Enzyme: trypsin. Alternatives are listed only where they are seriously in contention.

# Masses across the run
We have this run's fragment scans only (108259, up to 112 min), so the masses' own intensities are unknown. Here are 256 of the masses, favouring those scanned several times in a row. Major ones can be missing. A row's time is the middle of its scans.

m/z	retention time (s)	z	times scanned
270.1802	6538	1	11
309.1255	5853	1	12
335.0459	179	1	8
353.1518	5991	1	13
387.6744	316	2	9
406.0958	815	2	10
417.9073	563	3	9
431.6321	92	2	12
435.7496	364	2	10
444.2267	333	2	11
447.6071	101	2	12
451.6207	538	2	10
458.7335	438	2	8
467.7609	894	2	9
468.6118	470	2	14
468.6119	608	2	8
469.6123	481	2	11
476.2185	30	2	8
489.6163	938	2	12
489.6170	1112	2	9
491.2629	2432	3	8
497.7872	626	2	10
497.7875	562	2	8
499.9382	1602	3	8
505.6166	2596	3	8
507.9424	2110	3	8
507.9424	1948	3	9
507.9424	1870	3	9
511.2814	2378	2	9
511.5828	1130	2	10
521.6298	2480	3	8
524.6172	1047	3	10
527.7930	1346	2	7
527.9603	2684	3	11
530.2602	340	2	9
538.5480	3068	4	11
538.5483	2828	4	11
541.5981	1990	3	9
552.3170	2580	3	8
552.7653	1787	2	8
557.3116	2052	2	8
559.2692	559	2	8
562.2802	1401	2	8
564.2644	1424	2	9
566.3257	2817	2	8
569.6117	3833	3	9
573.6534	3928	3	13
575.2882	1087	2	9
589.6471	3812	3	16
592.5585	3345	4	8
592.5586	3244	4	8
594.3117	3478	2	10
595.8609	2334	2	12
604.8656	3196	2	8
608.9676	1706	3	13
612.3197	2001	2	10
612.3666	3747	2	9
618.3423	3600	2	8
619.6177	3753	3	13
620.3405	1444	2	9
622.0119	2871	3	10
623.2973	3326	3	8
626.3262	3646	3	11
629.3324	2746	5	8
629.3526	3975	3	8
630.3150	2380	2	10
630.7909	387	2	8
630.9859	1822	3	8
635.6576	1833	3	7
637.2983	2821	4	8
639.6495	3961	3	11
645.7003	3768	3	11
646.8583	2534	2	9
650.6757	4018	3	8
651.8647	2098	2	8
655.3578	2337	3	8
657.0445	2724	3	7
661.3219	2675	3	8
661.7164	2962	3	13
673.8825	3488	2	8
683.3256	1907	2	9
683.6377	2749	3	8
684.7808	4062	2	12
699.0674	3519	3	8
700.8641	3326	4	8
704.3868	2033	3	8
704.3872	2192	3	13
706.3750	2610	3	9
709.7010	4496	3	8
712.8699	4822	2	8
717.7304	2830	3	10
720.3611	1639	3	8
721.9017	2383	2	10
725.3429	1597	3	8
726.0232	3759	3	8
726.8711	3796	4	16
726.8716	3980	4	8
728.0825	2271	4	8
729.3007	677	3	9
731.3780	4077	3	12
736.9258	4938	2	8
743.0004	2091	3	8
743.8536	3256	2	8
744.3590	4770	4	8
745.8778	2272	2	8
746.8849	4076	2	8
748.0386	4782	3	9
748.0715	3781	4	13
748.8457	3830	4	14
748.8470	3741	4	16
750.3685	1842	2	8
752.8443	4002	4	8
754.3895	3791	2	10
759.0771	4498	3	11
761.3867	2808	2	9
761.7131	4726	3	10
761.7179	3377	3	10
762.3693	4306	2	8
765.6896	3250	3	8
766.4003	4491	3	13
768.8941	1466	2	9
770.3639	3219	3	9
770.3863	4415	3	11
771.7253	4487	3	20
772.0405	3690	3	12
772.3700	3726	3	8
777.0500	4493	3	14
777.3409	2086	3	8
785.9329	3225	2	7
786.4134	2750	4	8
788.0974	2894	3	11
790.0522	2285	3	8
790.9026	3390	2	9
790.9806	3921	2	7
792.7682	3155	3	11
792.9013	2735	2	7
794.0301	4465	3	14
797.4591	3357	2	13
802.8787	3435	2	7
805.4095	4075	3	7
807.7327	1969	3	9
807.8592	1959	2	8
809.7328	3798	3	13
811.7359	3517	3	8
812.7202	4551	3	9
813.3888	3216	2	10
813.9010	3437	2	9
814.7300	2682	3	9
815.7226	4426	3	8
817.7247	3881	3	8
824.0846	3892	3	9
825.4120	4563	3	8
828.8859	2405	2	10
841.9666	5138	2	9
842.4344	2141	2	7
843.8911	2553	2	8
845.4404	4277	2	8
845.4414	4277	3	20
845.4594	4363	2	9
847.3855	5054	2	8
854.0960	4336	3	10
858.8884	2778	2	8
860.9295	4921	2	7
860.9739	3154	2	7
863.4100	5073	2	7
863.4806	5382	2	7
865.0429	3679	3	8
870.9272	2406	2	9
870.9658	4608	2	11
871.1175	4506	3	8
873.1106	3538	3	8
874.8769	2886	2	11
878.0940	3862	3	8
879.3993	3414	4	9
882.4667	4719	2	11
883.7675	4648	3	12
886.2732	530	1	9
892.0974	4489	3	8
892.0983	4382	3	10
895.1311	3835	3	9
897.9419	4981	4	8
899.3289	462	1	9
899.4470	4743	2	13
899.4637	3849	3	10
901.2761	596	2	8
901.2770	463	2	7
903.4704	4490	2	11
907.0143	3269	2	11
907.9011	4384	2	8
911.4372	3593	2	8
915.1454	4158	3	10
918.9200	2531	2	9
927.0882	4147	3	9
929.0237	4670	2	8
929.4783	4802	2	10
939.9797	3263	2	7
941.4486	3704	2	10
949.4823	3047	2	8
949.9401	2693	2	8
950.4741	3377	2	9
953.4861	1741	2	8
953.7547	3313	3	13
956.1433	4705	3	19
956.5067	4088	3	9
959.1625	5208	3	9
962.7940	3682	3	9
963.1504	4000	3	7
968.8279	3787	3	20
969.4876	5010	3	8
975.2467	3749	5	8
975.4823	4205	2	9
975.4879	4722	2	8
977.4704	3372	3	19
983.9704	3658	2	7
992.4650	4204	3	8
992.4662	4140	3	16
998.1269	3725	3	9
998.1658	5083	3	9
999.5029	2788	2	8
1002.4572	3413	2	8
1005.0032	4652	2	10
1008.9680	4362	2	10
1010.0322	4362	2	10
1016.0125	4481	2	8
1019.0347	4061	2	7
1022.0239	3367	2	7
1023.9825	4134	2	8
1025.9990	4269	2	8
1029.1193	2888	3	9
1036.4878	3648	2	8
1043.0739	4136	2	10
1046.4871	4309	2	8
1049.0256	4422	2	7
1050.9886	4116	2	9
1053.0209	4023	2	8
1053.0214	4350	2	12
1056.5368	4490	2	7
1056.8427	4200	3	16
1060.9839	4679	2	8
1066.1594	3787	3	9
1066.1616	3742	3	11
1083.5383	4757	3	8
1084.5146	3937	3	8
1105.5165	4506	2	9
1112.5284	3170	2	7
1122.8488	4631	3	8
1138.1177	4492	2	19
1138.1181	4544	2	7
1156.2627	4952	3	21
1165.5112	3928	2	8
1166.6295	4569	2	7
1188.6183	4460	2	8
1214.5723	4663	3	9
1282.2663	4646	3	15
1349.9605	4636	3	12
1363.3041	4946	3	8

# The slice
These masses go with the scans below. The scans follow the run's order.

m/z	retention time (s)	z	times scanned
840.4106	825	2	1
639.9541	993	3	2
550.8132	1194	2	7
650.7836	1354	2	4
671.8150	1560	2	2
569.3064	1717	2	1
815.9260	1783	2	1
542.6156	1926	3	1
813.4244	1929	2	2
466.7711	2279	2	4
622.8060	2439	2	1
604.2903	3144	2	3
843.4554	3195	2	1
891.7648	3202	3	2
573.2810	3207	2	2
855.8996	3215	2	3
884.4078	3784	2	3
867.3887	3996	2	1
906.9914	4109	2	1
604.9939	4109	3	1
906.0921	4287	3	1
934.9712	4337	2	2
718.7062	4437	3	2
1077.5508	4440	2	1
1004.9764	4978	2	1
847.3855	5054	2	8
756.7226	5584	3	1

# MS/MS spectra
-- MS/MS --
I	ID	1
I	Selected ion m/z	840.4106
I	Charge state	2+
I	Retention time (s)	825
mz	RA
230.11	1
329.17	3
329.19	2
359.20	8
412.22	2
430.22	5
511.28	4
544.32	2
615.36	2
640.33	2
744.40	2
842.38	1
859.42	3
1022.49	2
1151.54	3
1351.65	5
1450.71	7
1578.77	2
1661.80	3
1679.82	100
Matched peaks:
  359.20 y3
  544.32 y5
  615.36 y6
  744.40 y7
  859.42 y8
  1022.49 y9
  1151.54 y10
  1351.65 y12
  1450.71 y13
  1578.77 y14
  230.11 b2
  329.19 b3
  430.22 b4
  412.22 b4-H2O
  511.28 b5-H2O
  640.33 b6-H2O
  1679.82 p
Interpretation: TQVTVEYDEAGKPSR - confident, 99%

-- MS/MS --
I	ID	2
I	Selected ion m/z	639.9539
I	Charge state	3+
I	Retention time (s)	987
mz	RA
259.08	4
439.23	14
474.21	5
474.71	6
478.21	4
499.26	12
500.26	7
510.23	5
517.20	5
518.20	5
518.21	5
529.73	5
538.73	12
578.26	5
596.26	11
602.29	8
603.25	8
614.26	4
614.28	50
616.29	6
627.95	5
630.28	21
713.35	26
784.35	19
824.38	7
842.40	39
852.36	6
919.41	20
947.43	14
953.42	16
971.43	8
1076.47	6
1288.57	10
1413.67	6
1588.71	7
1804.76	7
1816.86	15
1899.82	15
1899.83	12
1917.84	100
Matched peaks:
  499.26 y5
  614.28 y6
  713.35 y7
  842.40 y8
  971.43 y9
  596.26 y11++
  1288.57 y12
  1588.71 y14
  852.36 y15++
  1804.76 y16
  630.28 b5
  784.35 b7
  947.43 b8
  474.21 b8++
  1076.47 b9
  538.73 b9++
  603.25 b10++
  824.38 y8-H2O
  953.42 y9-H2O
  529.73 b9-H2O++
  602.29 a5
  1917.84 p
  517.20 int TDHY
Interpretation: LTDHYPGYEEVDGTHGK - confident, 99%

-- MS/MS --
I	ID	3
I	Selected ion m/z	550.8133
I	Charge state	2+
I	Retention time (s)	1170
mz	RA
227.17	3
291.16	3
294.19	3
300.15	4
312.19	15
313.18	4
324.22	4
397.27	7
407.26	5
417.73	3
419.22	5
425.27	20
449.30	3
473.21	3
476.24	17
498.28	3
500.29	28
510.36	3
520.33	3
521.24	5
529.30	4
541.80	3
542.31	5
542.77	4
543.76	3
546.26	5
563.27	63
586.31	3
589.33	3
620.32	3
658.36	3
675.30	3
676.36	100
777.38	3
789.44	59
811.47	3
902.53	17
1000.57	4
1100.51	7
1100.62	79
Matched peaks:
  291.16 y3
  419.22 y4
  476.24 y5
  563.27 y6
  676.36 y7
  789.44 y8
  902.53 y9
  500.29 y10++
  312.19 b3
  425.27 b4
  407.26 b4-H2O
  541.80 p-H2O++
  1100.62 p
  324.22 int PLI
Interpretation: TPLIISGQSGK - confident, 99%

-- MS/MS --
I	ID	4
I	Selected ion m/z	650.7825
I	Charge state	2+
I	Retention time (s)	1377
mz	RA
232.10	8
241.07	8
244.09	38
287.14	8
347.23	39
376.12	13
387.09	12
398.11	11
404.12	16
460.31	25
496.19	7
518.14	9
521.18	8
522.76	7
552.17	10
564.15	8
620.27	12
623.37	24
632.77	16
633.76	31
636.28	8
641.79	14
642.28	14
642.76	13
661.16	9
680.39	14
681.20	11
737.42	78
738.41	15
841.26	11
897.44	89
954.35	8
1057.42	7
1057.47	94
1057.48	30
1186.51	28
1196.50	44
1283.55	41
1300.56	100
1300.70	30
Matched peaks:
  347.23 y3
  460.31 y4
  623.37 y5
  680.39 y6
  737.42 y7
  897.44 y8
  1057.48 y9
  1186.51 y10
  244.09 b2
  404.12 b3
  564.15 b4
  841.26 b7
  954.35 b8
  387.09 b3-NH3
  661.16 b6-NH3
  376.12 a3
  641.79 p-H2O++
  642.28 p-NH3++
  1300.56 p
Interpretation: NEC[Carbamidomethyl]C[Carbamidomethyl]GGYISLK - confident, 99%

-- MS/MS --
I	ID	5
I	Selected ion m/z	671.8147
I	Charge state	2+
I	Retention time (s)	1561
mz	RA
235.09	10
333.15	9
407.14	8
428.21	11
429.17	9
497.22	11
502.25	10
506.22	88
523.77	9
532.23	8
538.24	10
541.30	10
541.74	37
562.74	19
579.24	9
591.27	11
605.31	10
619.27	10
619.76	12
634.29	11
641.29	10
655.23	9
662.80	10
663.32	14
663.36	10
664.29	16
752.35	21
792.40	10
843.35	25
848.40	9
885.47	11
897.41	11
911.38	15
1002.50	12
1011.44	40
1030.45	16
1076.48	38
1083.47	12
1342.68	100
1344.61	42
Matched peaks:
  752.35 y7
  1030.45 y9
  428.21 b4
  591.27 b5
  1076.48 b10
  897.41 y8-H2O
  662.80 p-H2O++
Interpretation: ALQDYGKDQGFT - likely, 70%

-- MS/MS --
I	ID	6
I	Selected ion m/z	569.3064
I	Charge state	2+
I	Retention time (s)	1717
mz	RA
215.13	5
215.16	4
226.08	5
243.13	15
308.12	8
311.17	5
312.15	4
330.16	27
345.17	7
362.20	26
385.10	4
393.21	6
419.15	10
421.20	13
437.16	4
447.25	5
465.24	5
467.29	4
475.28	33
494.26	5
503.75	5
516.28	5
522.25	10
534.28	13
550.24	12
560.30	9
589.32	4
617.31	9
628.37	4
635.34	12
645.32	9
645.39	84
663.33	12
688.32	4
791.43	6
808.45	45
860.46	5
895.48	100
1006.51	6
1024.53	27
Matched peaks:
  362.20 y3
  475.28 y4
  645.39 y6
  808.45 y7
  895.48 y8
  1024.53 y9
  243.13 b2
  330.16 b3
  550.24 b5
  663.33 b6
  345.17 y3-NH3
  628.37 y6-NH3
  791.43 y7-NH3
  1006.51 y9-H2O
  503.75 y9-H2O++
  312.15 b3-H2O
  645.32 b6-H2O
  215.13 a2
  522.25 a5
  560.30 p-H2O++
  308.12 int SYG
  421.20 int SYGL
  447.25 int YGLI
Interpretation: IESYGLITNK - confident, 99%

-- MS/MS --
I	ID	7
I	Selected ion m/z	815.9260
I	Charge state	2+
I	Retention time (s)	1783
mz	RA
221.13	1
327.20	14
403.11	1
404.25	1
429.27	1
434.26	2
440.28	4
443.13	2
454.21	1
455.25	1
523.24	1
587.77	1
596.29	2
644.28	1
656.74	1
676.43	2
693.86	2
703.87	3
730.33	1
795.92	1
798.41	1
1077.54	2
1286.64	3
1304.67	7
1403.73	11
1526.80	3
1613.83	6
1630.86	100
Matched peaks:
  434.26 y4
  1077.54 y10
  596.29 y11++
  1304.67 y12
  1403.73 y13
  327.20 b3
  440.28 b4
  587.77 y11-NH3++
  1286.64 y12-H2O
  693.86 y13-NH3++
  1630.86 p
  403.11 int GDDD
Interpretation: NIVLNGDDDKLSTVK - probable, 90%

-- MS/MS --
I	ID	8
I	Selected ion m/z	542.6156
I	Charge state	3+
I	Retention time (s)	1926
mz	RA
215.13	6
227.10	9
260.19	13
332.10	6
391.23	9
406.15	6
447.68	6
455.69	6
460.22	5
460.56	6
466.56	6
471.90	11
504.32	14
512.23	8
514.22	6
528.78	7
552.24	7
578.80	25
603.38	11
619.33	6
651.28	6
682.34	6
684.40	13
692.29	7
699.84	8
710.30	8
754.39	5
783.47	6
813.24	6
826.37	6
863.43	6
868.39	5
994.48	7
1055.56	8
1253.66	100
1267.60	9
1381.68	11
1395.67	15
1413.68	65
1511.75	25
Matched peaks:
  260.19 y2
  504.32 y4
  603.38 y5
  1055.56 y9
  578.80 y10++
  1253.66 y11
  1413.68 y12
  471.90 y12+++
  512.23 b9++
  1395.67 y12-H2O
  868.39 b8-H2O
  514.22 int PTSNN
  651.28 int PTSNNH
Interpretation: LVC[Carbamidomethyl]PTSNNHVLMLK - confident, 99%

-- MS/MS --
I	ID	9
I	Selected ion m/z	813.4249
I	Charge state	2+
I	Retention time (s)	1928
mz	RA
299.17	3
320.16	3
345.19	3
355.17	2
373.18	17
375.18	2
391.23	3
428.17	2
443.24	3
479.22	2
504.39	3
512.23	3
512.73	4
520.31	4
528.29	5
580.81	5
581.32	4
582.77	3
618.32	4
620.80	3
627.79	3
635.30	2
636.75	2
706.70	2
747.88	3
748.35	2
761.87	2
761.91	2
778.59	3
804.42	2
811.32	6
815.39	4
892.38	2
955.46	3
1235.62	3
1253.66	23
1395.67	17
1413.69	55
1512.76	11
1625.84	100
The same neutral mass as scan 8, in a different charge state and at about the same time. Shared peaks include scan 8's b9++, y11 and y12.
Matched peaks:
  391.23 y3
  528.29 y9++
  1253.66 y11
  1413.69 y12
  1512.76 y13
  373.18 b3
  512.23 b9++
  1235.62 b11
  618.32 b11++
  1395.67 y12-H2O
  747.88 y13-H2O++
  345.19 a3
  804.42 p-H2O++
  1625.84 p
Interpretation: LVC[Carbamidomethyl]PTSNNHVLMLK - probable, 90%

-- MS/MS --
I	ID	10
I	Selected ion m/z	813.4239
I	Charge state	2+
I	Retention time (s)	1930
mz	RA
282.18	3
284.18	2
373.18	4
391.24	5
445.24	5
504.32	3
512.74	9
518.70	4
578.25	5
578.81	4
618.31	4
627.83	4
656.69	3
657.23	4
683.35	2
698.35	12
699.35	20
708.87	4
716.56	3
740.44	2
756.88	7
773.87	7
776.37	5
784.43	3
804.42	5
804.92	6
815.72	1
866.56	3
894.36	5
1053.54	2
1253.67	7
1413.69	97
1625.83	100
Same precursor as scan 9 and at about the same time. Recurring here: scan 9's b11++, y3, y11 and y12.
Matched peaks:
  391.24 y3
  504.32 y4
  740.44 y6
  578.81 y10++
  1253.67 y11
  1413.69 y12
  756.88 y13++
  618.31 b11++
  698.35 y12-H2O++
  804.42 p-H2O++
  804.92 p-NH3++
Interpretation: LVC[Carbamidomethyl]PTSNNHVLMLK - confident, 99%

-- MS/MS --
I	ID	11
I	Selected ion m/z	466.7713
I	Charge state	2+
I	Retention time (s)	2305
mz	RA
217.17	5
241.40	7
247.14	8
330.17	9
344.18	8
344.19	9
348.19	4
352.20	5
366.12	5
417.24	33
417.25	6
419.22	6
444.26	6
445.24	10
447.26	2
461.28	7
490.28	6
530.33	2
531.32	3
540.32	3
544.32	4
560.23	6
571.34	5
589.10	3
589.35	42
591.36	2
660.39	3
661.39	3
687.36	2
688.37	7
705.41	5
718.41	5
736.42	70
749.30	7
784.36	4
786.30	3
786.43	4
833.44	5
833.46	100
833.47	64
Matched peaks: none
Interpretation: no peptide assigned

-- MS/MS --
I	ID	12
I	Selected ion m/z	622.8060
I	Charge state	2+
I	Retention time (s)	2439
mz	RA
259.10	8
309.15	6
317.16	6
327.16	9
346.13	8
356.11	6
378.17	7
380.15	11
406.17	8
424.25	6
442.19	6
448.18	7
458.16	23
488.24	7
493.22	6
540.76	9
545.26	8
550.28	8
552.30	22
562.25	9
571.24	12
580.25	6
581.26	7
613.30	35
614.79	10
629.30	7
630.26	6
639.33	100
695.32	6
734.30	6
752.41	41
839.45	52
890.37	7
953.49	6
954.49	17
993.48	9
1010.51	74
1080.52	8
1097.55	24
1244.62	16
Matched peaks:
  552.30 y4
  639.33 y5
  752.41 y6
  839.45 y7
  953.49 y8
  1010.51 y9
  1097.55 y10
  406.17 b4
  993.48 y9-NH3
  1080.52 y10-NH3
  540.76 y10-NH3++
  259.10 int SGN
  346.13 int SGNS
  493.22 int ISEY
Interpretation: FSGNSISEYIK - confident, 99%

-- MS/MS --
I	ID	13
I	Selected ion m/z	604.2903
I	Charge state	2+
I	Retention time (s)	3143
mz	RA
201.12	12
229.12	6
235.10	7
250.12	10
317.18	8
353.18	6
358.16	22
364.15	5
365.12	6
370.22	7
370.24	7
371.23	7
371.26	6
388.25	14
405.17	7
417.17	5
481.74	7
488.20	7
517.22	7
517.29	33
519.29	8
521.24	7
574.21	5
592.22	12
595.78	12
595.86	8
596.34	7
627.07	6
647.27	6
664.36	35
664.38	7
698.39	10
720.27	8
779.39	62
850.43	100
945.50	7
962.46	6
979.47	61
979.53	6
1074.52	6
Matched peaks:
  388.25 y3
  517.29 y4
  664.36 y5
  779.39 y6
  850.43 y7
  979.47 y8
  229.12 b2
  358.16 b3
  370.24 y3-H2O
  371.23 y3-NH3
  962.46 y8-NH3
  1074.52 y9-H2O
  595.78 p-NH3++
  405.17 int FEQ
Interpretation: DIEADFEQLK - confident, 99%

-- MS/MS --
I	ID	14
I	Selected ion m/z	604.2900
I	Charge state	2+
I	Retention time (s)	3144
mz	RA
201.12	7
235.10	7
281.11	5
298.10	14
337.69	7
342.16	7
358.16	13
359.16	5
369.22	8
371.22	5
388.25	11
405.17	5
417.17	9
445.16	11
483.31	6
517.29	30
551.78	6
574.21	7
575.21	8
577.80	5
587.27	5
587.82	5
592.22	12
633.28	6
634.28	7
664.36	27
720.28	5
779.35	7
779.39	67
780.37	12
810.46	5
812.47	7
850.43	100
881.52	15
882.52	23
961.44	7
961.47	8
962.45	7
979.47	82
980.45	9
Same precursor as scan 13 and at about the same time. The peaks in common include that scan's b3, y4, y5, y6, y7 and y8.
Matched peaks:
  517.29 y4
  664.36 y5
  779.39 y6
  850.43 y7
  979.47 y8
  358.16 b3
  371.22 y3-NH3
  961.47 y8-H2O
  962.45 y8-NH3
  405.17 int FEQ
Interpretation: DIEADFEQLK - confident, 99%

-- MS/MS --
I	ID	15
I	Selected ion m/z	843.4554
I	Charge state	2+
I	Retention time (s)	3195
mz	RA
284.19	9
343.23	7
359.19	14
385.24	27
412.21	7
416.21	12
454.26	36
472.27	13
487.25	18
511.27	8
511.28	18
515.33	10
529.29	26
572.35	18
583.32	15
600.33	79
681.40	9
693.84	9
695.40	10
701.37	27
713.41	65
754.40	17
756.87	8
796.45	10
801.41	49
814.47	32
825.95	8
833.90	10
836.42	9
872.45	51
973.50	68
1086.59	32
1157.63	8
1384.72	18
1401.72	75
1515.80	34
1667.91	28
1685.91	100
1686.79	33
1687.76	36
Matched peaks:
  515.33 y4
  572.35 y5
  801.41 y7
  872.45 y8
  973.50 y9
  487.25 y9++
  1086.59 y10
  1157.63 y11
  1515.80 y15
  284.19 b3
  385.24 b4
  472.27 b5
  529.29 b6
  600.33 b7
  713.41 b8
  814.47 b9
  1384.72 y14-H2O
  454.26 b5-H2O
  511.28 b6-H2O
  695.40 b8-H2O
  796.45 b9-H2O
  1685.91 p
  359.19 int ITSG
Interpretation: GIITSGALTADNGNLIR - confident, 99%

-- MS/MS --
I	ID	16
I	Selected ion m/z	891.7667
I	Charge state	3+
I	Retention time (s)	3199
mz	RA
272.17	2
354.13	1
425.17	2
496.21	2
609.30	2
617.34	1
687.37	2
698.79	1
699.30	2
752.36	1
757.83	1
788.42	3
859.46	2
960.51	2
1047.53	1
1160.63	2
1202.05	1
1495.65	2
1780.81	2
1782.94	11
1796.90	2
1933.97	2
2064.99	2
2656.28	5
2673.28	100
Matched peaks:
  272.17 y2
  687.37 y6
  788.42 y7
  859.46 y8
  960.51 y9
  1047.53 y10
  1160.63 y11
  1796.90 y17
  1933.97 y18
  2064.99 y19
  354.13 b4
  425.17 b5
  496.21 b6
  609.30 b7
  698.79 b14-H2O++
  699.30 b14-NH3++
  1495.65 b15-H2O
  2673.28 p
Interpretation: [Gln->pyro-Glu]-QANGAALMHYGDTTVLSTATASKEPR - probable, 90%

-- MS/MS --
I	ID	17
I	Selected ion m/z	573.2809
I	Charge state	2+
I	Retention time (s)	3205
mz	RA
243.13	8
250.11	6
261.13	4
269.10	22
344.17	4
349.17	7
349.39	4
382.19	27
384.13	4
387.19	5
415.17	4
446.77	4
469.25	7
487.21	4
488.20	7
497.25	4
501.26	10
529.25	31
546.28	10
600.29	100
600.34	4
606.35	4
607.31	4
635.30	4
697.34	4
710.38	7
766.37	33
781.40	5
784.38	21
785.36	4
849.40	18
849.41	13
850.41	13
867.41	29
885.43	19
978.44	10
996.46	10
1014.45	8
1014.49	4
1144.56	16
Matched peaks:
  546.28 y5
  269.10 b2
  382.19 b3
  529.25 b4
  600.29 b5
  697.34 b6
  349.17 b6++
  784.38 b7
  885.43 b8
  1014.49 b9
  243.13 y2-H2O
  344.17 y3-H2O
  766.37 b7-H2O
  867.41 b8-H2O
  996.46 b9-H2O
  501.26 a4
  469.25 int HLFA
Interpretation: MHLFAPSTEL - confident, 99%

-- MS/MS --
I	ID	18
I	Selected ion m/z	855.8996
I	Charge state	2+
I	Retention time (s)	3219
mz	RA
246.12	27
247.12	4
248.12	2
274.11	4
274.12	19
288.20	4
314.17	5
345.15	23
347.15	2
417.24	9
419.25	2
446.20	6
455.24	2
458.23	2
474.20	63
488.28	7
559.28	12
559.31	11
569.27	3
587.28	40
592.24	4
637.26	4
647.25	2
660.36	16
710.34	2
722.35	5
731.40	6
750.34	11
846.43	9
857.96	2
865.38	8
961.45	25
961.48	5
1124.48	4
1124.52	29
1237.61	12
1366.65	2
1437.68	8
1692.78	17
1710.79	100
Matched peaks:
  288.20 y2
  417.24 y3
  488.28 y4
  559.31 y5
  660.36 y6
  731.40 y7
  846.43 y8
  961.45 y9
  1124.52 y10
  1237.61 y11
  1366.65 y12
  1437.68 y13
  274.12 b2
  345.15 b3
  474.20 b4
  587.28 b5
  750.34 b6
  865.38 b7
  710.34 y13-H2O++
  569.27 b5-H2O
  246.12 a2
  446.20 a4
  559.28 a5
  722.35 a6
  1710.79 p
  314.17 int IAE
Interpretation: C[Carbamidomethyl]IAEIYDDATAAEIR - confident, 99%

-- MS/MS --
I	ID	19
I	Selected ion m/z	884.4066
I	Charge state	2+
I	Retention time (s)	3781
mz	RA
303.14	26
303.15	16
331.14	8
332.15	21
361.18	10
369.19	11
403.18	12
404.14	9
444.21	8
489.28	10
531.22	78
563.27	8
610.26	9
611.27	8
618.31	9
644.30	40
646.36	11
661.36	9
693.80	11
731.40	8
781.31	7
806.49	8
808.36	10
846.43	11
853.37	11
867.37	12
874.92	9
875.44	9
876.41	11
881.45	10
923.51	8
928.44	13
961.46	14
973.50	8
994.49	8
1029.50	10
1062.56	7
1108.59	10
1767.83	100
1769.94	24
Matched peaks:
  731.40 y7
  846.43 y8
  961.46 y9
  331.14 b2
  531.22 b4
  644.30 b5
  303.15 a2
Interpretation: [Carbamidomethyl]-C[Carbamidomethyl]IAEIYDDATAAEIR - possible, 40%

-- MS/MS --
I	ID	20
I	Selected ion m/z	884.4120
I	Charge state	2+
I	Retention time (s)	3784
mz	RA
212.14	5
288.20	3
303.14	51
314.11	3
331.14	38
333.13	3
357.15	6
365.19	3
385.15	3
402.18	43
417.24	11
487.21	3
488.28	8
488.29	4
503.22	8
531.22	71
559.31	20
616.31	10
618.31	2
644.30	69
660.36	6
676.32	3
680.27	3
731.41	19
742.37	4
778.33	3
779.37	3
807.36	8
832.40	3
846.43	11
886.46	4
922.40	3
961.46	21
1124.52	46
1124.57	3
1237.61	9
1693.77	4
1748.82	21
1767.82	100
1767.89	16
Against scan 18, this peptide measures about 57.02 Da heavier. The peaks in common include scan 18's y4, y5, y6, y7, y8, y9, y10 and y11. Shifted by that mass: scan 18's b2 to 331.14, b3 to 402.18, b4 to 531.22, b5 to 644.30, b6 to 807.36.
Matched peaks:
  288.20 y2
  417.24 y3
  488.28 y4
  559.31 y5
  660.36 y6
  731.41 y7
  846.43 y8
  961.46 y9
  1124.52 y10
  1237.61 y11
  331.14 b2
  402.18 b3
  531.22 b4
  644.30 b5
  807.36 b6
  922.40 b7
  303.14 a2
  616.31 a5
  779.37 a6
  1767.82 p
Interpretation: [Carbamidomethyl]-C[Carbamidomethyl]IAEIYDDATAAEIR - likely, 75%

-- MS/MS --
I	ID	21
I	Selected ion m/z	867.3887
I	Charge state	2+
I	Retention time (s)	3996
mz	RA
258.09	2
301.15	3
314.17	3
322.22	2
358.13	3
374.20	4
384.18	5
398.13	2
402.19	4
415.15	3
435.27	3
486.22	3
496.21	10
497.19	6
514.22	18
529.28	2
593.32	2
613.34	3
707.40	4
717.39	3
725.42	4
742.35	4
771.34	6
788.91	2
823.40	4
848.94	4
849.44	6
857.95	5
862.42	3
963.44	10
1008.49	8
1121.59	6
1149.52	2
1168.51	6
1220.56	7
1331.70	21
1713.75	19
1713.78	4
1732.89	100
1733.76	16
Matched peaks:
  963.44 y8
  1149.52 y9
  1220.56 y10
  358.13 b4
  415.15 b5
  514.22 b6
  771.34 b8
  398.13 b5-NH3
  496.21 b6-H2O
  497.19 b6-NH3
Interpretation: DANGGVAWSEWDDALK - probable, 90%

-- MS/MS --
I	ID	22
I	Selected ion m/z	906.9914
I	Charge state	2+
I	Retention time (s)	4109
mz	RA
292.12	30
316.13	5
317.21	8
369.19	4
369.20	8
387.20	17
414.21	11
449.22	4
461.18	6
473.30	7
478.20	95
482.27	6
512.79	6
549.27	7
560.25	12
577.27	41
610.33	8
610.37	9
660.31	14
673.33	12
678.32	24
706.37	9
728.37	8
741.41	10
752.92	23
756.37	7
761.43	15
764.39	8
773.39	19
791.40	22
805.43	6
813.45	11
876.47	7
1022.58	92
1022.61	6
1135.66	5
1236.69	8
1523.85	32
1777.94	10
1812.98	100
Matched peaks:
  473.30 y5
  610.37 y6
  741.41 y7
  1022.58 y10
  1135.66 y11
  1236.69 y12
  761.43 y14++
  478.20 b3
  577.27 b4
  678.32 b5
  791.40 b6
  752.92 y14-NH3++
  461.18 b3-NH3
  560.25 b4-NH3
  660.31 b5-H2O
  773.39 b6-H2O
  1812.98 p
Interpretation: YQWVTLPLAMHGVVAK - confident, 99%

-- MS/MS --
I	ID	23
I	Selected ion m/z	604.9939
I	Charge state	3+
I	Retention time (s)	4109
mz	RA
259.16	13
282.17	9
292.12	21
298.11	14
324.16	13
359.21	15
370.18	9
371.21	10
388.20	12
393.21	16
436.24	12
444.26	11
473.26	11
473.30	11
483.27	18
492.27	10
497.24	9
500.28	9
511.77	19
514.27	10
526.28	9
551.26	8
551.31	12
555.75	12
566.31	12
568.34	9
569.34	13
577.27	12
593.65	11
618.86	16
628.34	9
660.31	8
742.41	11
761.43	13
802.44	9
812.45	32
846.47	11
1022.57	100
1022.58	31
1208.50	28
The same neutral mass as scan 22, in a different charge state and at about the same time. Shared peaks include that scan's b4, y5, y10 and y14++.
Matched peaks:
  473.30 y5
  371.21 y7++
  812.45 y8
  1022.58 y10
  568.34 y11++
  618.86 y12++
  761.43 y14++
  292.12 b2
  577.27 b4
  660.31 b5-H2O
Interpretation: YQWVTLPLAMHGVVAK - probable, 90%

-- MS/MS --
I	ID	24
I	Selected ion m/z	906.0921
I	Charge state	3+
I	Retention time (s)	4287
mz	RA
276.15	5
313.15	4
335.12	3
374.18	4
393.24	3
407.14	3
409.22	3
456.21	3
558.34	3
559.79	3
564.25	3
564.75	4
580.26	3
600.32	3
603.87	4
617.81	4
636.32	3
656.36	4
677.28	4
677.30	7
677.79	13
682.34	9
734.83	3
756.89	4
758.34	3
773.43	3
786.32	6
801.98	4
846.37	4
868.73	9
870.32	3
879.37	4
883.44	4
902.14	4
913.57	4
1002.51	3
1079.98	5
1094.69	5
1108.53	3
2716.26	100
Matched peaks:
  879.37 y7
  564.25 y9++
  677.30 y11++
  1079.98 y18++
  558.34 b5
  846.37 y14-H2O++
  2716.26 p
  564.75 y9++ iso1
Interpretation: LPVTFYQGTENLPEFTDYSMAHR - possible, 60%

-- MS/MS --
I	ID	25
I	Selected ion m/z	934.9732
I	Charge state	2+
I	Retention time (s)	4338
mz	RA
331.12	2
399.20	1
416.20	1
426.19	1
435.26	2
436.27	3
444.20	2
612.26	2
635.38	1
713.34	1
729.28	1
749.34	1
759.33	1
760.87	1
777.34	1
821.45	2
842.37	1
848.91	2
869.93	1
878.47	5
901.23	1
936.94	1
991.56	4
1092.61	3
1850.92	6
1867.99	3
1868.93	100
Matched peaks:
  635.38 y5
  821.45 y7
  878.47 y8
  991.56 y9
  1092.61 y10
  777.34 b8
  869.93 y17-NH3++
  612.26 b7-H2O
  759.33 b8-H2O
  1868.93 p
Interpretation: IGTGDGEFTLGGETVLFR - probable, 90%

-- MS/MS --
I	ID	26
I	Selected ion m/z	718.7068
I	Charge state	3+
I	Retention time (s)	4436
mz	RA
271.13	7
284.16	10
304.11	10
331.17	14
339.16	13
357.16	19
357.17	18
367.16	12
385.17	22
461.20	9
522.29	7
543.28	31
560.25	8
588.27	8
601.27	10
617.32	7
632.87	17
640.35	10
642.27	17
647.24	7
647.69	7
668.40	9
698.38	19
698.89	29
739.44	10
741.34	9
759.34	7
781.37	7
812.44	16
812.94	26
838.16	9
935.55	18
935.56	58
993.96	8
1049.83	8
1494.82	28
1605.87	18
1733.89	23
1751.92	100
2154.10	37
Matched peaks:
  668.40 y6
  739.44 y7
  935.56 y9
  632.87 y12++
  698.38 y13++
  1494.82 y14
  812.44 y15++
  1751.92 y16
  304.11 b3
  759.34 b7
  1605.87 y15-H2O
  1733.89 y16-H2O
  385.17 b4-H2O
  642.27 b6-H2O
  741.34 b7-H2O
  2154.10 p
  339.16 int VQE-H2O
  357.17 int VQE
  698.89 y13++ iso1
  812.94 y15++ iso1
Interpretation: ESSVQEVMDLTPVAHLSAIK - probable, 90%

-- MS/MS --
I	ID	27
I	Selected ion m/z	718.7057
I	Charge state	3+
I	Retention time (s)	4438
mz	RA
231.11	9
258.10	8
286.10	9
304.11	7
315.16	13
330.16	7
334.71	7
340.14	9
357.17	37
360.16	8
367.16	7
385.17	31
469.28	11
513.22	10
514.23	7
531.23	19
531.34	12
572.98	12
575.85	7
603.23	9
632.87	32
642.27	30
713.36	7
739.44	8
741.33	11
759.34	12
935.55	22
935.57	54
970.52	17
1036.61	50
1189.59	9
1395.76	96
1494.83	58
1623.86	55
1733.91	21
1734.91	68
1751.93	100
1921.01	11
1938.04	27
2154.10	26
The same precursor as scan 26 and at about the same time. Shared peaks include scan 26's b3, b7, y7, y9, y12++, y14 and y16.
Matched peaks:
  531.34 y5
  334.71 y6++
  739.44 y7
  935.57 y9
  1036.61 y10
  632.87 y12++
  1395.76 y13
  1494.83 y14
  1623.86 y15
  1751.93 y16
  1938.04 y18
  304.11 b3
  531.23 b5
  759.34 b7
  1733.91 y16-H2O
  1734.91 y16-NH3
  1921.01 y18-NH3
  286.10 b3-H2O
  385.17 b4-H2O
  513.22 b5-H2O
  642.27 b6-H2O
  741.33 b7-H2O
  2154.10 p
  330.16 int DLT
  357.17 int VQE
  360.16 int EVM
Interpretation: ESSVQEVMDLTPVAHLSAIK - confident, 99%

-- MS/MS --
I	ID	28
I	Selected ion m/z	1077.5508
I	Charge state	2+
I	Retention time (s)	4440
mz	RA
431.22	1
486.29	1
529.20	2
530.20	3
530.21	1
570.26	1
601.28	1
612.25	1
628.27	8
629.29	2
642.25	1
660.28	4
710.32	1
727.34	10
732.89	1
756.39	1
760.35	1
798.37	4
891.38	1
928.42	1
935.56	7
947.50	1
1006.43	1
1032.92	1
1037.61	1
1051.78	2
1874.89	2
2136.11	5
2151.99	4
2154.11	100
Matched peaks:
  935.56 y9
  660.28 b6
  2154.11 p
Interpretation: ESSVQEVMDLTPVAHLSAIK - possible, 60%

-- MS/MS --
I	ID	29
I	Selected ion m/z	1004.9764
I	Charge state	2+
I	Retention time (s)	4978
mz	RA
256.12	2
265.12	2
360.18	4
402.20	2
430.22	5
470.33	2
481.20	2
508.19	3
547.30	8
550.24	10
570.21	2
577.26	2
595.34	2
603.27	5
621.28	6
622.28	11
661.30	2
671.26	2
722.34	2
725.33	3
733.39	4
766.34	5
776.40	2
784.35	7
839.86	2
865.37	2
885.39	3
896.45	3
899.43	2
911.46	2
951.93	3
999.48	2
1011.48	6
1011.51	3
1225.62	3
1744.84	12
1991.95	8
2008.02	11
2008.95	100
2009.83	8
Matched peaks:
  547.30 y5
  733.39 y6
  896.45 y7
  1011.48 y8
  1225.62 y10
  1744.84 y15
  265.12 b2
  550.24 b5
  621.28 b6
  784.35 b7
  885.39 b8
  360.18 b3-H2O
  603.27 b6-H2O
  766.34 b7-H2O
  2008.95 p
Interpretation: YTLGDAYTLDYWTDLAK - confident, 99%

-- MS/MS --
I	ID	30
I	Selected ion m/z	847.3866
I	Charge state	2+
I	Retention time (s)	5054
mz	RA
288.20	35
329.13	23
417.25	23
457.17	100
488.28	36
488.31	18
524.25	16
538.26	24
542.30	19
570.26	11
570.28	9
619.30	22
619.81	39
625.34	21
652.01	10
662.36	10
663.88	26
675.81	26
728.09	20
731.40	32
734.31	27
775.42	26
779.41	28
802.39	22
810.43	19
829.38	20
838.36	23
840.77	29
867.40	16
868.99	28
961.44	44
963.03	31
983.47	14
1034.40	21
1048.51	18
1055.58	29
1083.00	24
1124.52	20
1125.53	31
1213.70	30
Matched peaks:
  288.20 y2
  417.25 y3
  488.28 y4
  731.40 y7
  961.44 y9
  1124.52 y10
  619.30 y11++
  457.17 b4
  570.26 b5
  1034.40 b9
  542.30 y5-NH3
  829.38 y8-NH3
Interpretation: C[Pyro-carbamidomethyl]IAEIYDDATAAEIR - unlikely, 35%

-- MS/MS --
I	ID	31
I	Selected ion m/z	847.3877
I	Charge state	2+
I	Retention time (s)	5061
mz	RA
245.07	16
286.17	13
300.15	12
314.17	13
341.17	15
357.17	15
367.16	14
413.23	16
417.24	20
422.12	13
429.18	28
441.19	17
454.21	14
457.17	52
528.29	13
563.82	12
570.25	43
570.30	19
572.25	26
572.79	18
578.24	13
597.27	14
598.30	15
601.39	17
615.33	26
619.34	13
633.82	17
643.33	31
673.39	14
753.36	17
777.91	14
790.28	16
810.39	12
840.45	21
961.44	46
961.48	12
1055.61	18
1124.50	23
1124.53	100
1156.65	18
Matched peaks:
  417.24 y3
  961.44 y9
  1124.53 y10
  457.17 b4
  570.25 b5
  643.33 y6-NH3
  429.18 a4
  314.17 int IAE
Interpretation: C[Pyro-carbamidomethyl]IAEIYDDATAAEIR - unlikely, 35%

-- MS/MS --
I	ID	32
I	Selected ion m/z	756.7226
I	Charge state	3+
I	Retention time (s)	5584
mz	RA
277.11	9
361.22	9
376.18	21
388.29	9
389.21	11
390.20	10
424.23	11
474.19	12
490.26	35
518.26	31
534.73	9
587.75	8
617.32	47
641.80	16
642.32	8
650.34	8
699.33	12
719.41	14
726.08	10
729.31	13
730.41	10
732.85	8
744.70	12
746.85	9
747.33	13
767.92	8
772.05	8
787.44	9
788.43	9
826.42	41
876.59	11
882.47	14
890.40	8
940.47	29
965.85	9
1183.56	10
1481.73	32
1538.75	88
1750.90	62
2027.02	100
Matched peaks:
  388.29 y3
  719.41 y6
  882.47 y7
  1183.56 y10
  1481.73 y13
  1538.75 y14
  826.42 y15++
  1750.90 y16
  940.47 y17++
  2027.02 y18
  389.21 b4
  518.26 b5
  617.32 b6
  730.41 b7
  787.44 b8
  732.85 y13-NH3++
  361.22 a4
  376.18 int FEV
Interpretation: AGLFEVIGQAVDDAYMAELKK - confident, 99%

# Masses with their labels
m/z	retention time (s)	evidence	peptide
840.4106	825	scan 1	TQVTVEYDEAGKPSR
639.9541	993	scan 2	LTDHYPGYEEVDGTHGK
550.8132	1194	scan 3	TPLIISGQSGK
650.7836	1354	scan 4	NEC[Carbamidomethyl]C[Carbamidomethyl]GGYISLK
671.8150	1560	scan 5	ALQDYGKDQGFT (uncertain)
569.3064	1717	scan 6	IESYGLITNK
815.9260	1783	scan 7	NIVLNGDDDKLSTVK
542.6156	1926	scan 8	LVC[Carbamidomethyl]PTSNNHVLMLK
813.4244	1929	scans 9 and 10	LVC[Carbamidomethyl]PTSNNHVLMLK
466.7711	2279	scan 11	no label
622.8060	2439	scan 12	FSGNSISEYIK
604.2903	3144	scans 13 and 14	DIEADFEQLK
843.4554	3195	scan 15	GIITSGALTADNGNLIR
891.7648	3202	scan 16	[Gln->pyro-Glu]-QANGAALMHYGDTTVLSTATASKEPR
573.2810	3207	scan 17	MHLFAPSTEL
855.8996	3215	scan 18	C[Carbamidomethyl]IAEIYDDATAAEIR
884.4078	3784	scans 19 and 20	[Carbamidomethyl]-C[Carbamidomethyl]IAEIYDDATAAEIR (uncertain)
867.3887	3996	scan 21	DANGGVAWSEWDDALK
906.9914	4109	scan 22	YQWVTLPLAMHGVVAK
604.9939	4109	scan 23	YQWVTLPLAMHGVVAK
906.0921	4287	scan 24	LPVTFYQGTENLPEFTDYSMAHR (uncertain)
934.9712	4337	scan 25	IGTGDGEFTLGGETVLFR
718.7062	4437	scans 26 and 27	ESSVQEVMDLTPVAHLSAIK
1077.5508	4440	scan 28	ESSVQEVMDLTPVAHLSAIK (uncertain)
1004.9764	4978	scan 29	YTLGDAYTLDYWTDLAK
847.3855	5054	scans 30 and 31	C[Pyro-carbamidomethyl]IAEIYDDATAAEIR (only a guess)
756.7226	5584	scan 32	AGLFEVIGQAVDDAYMAELKK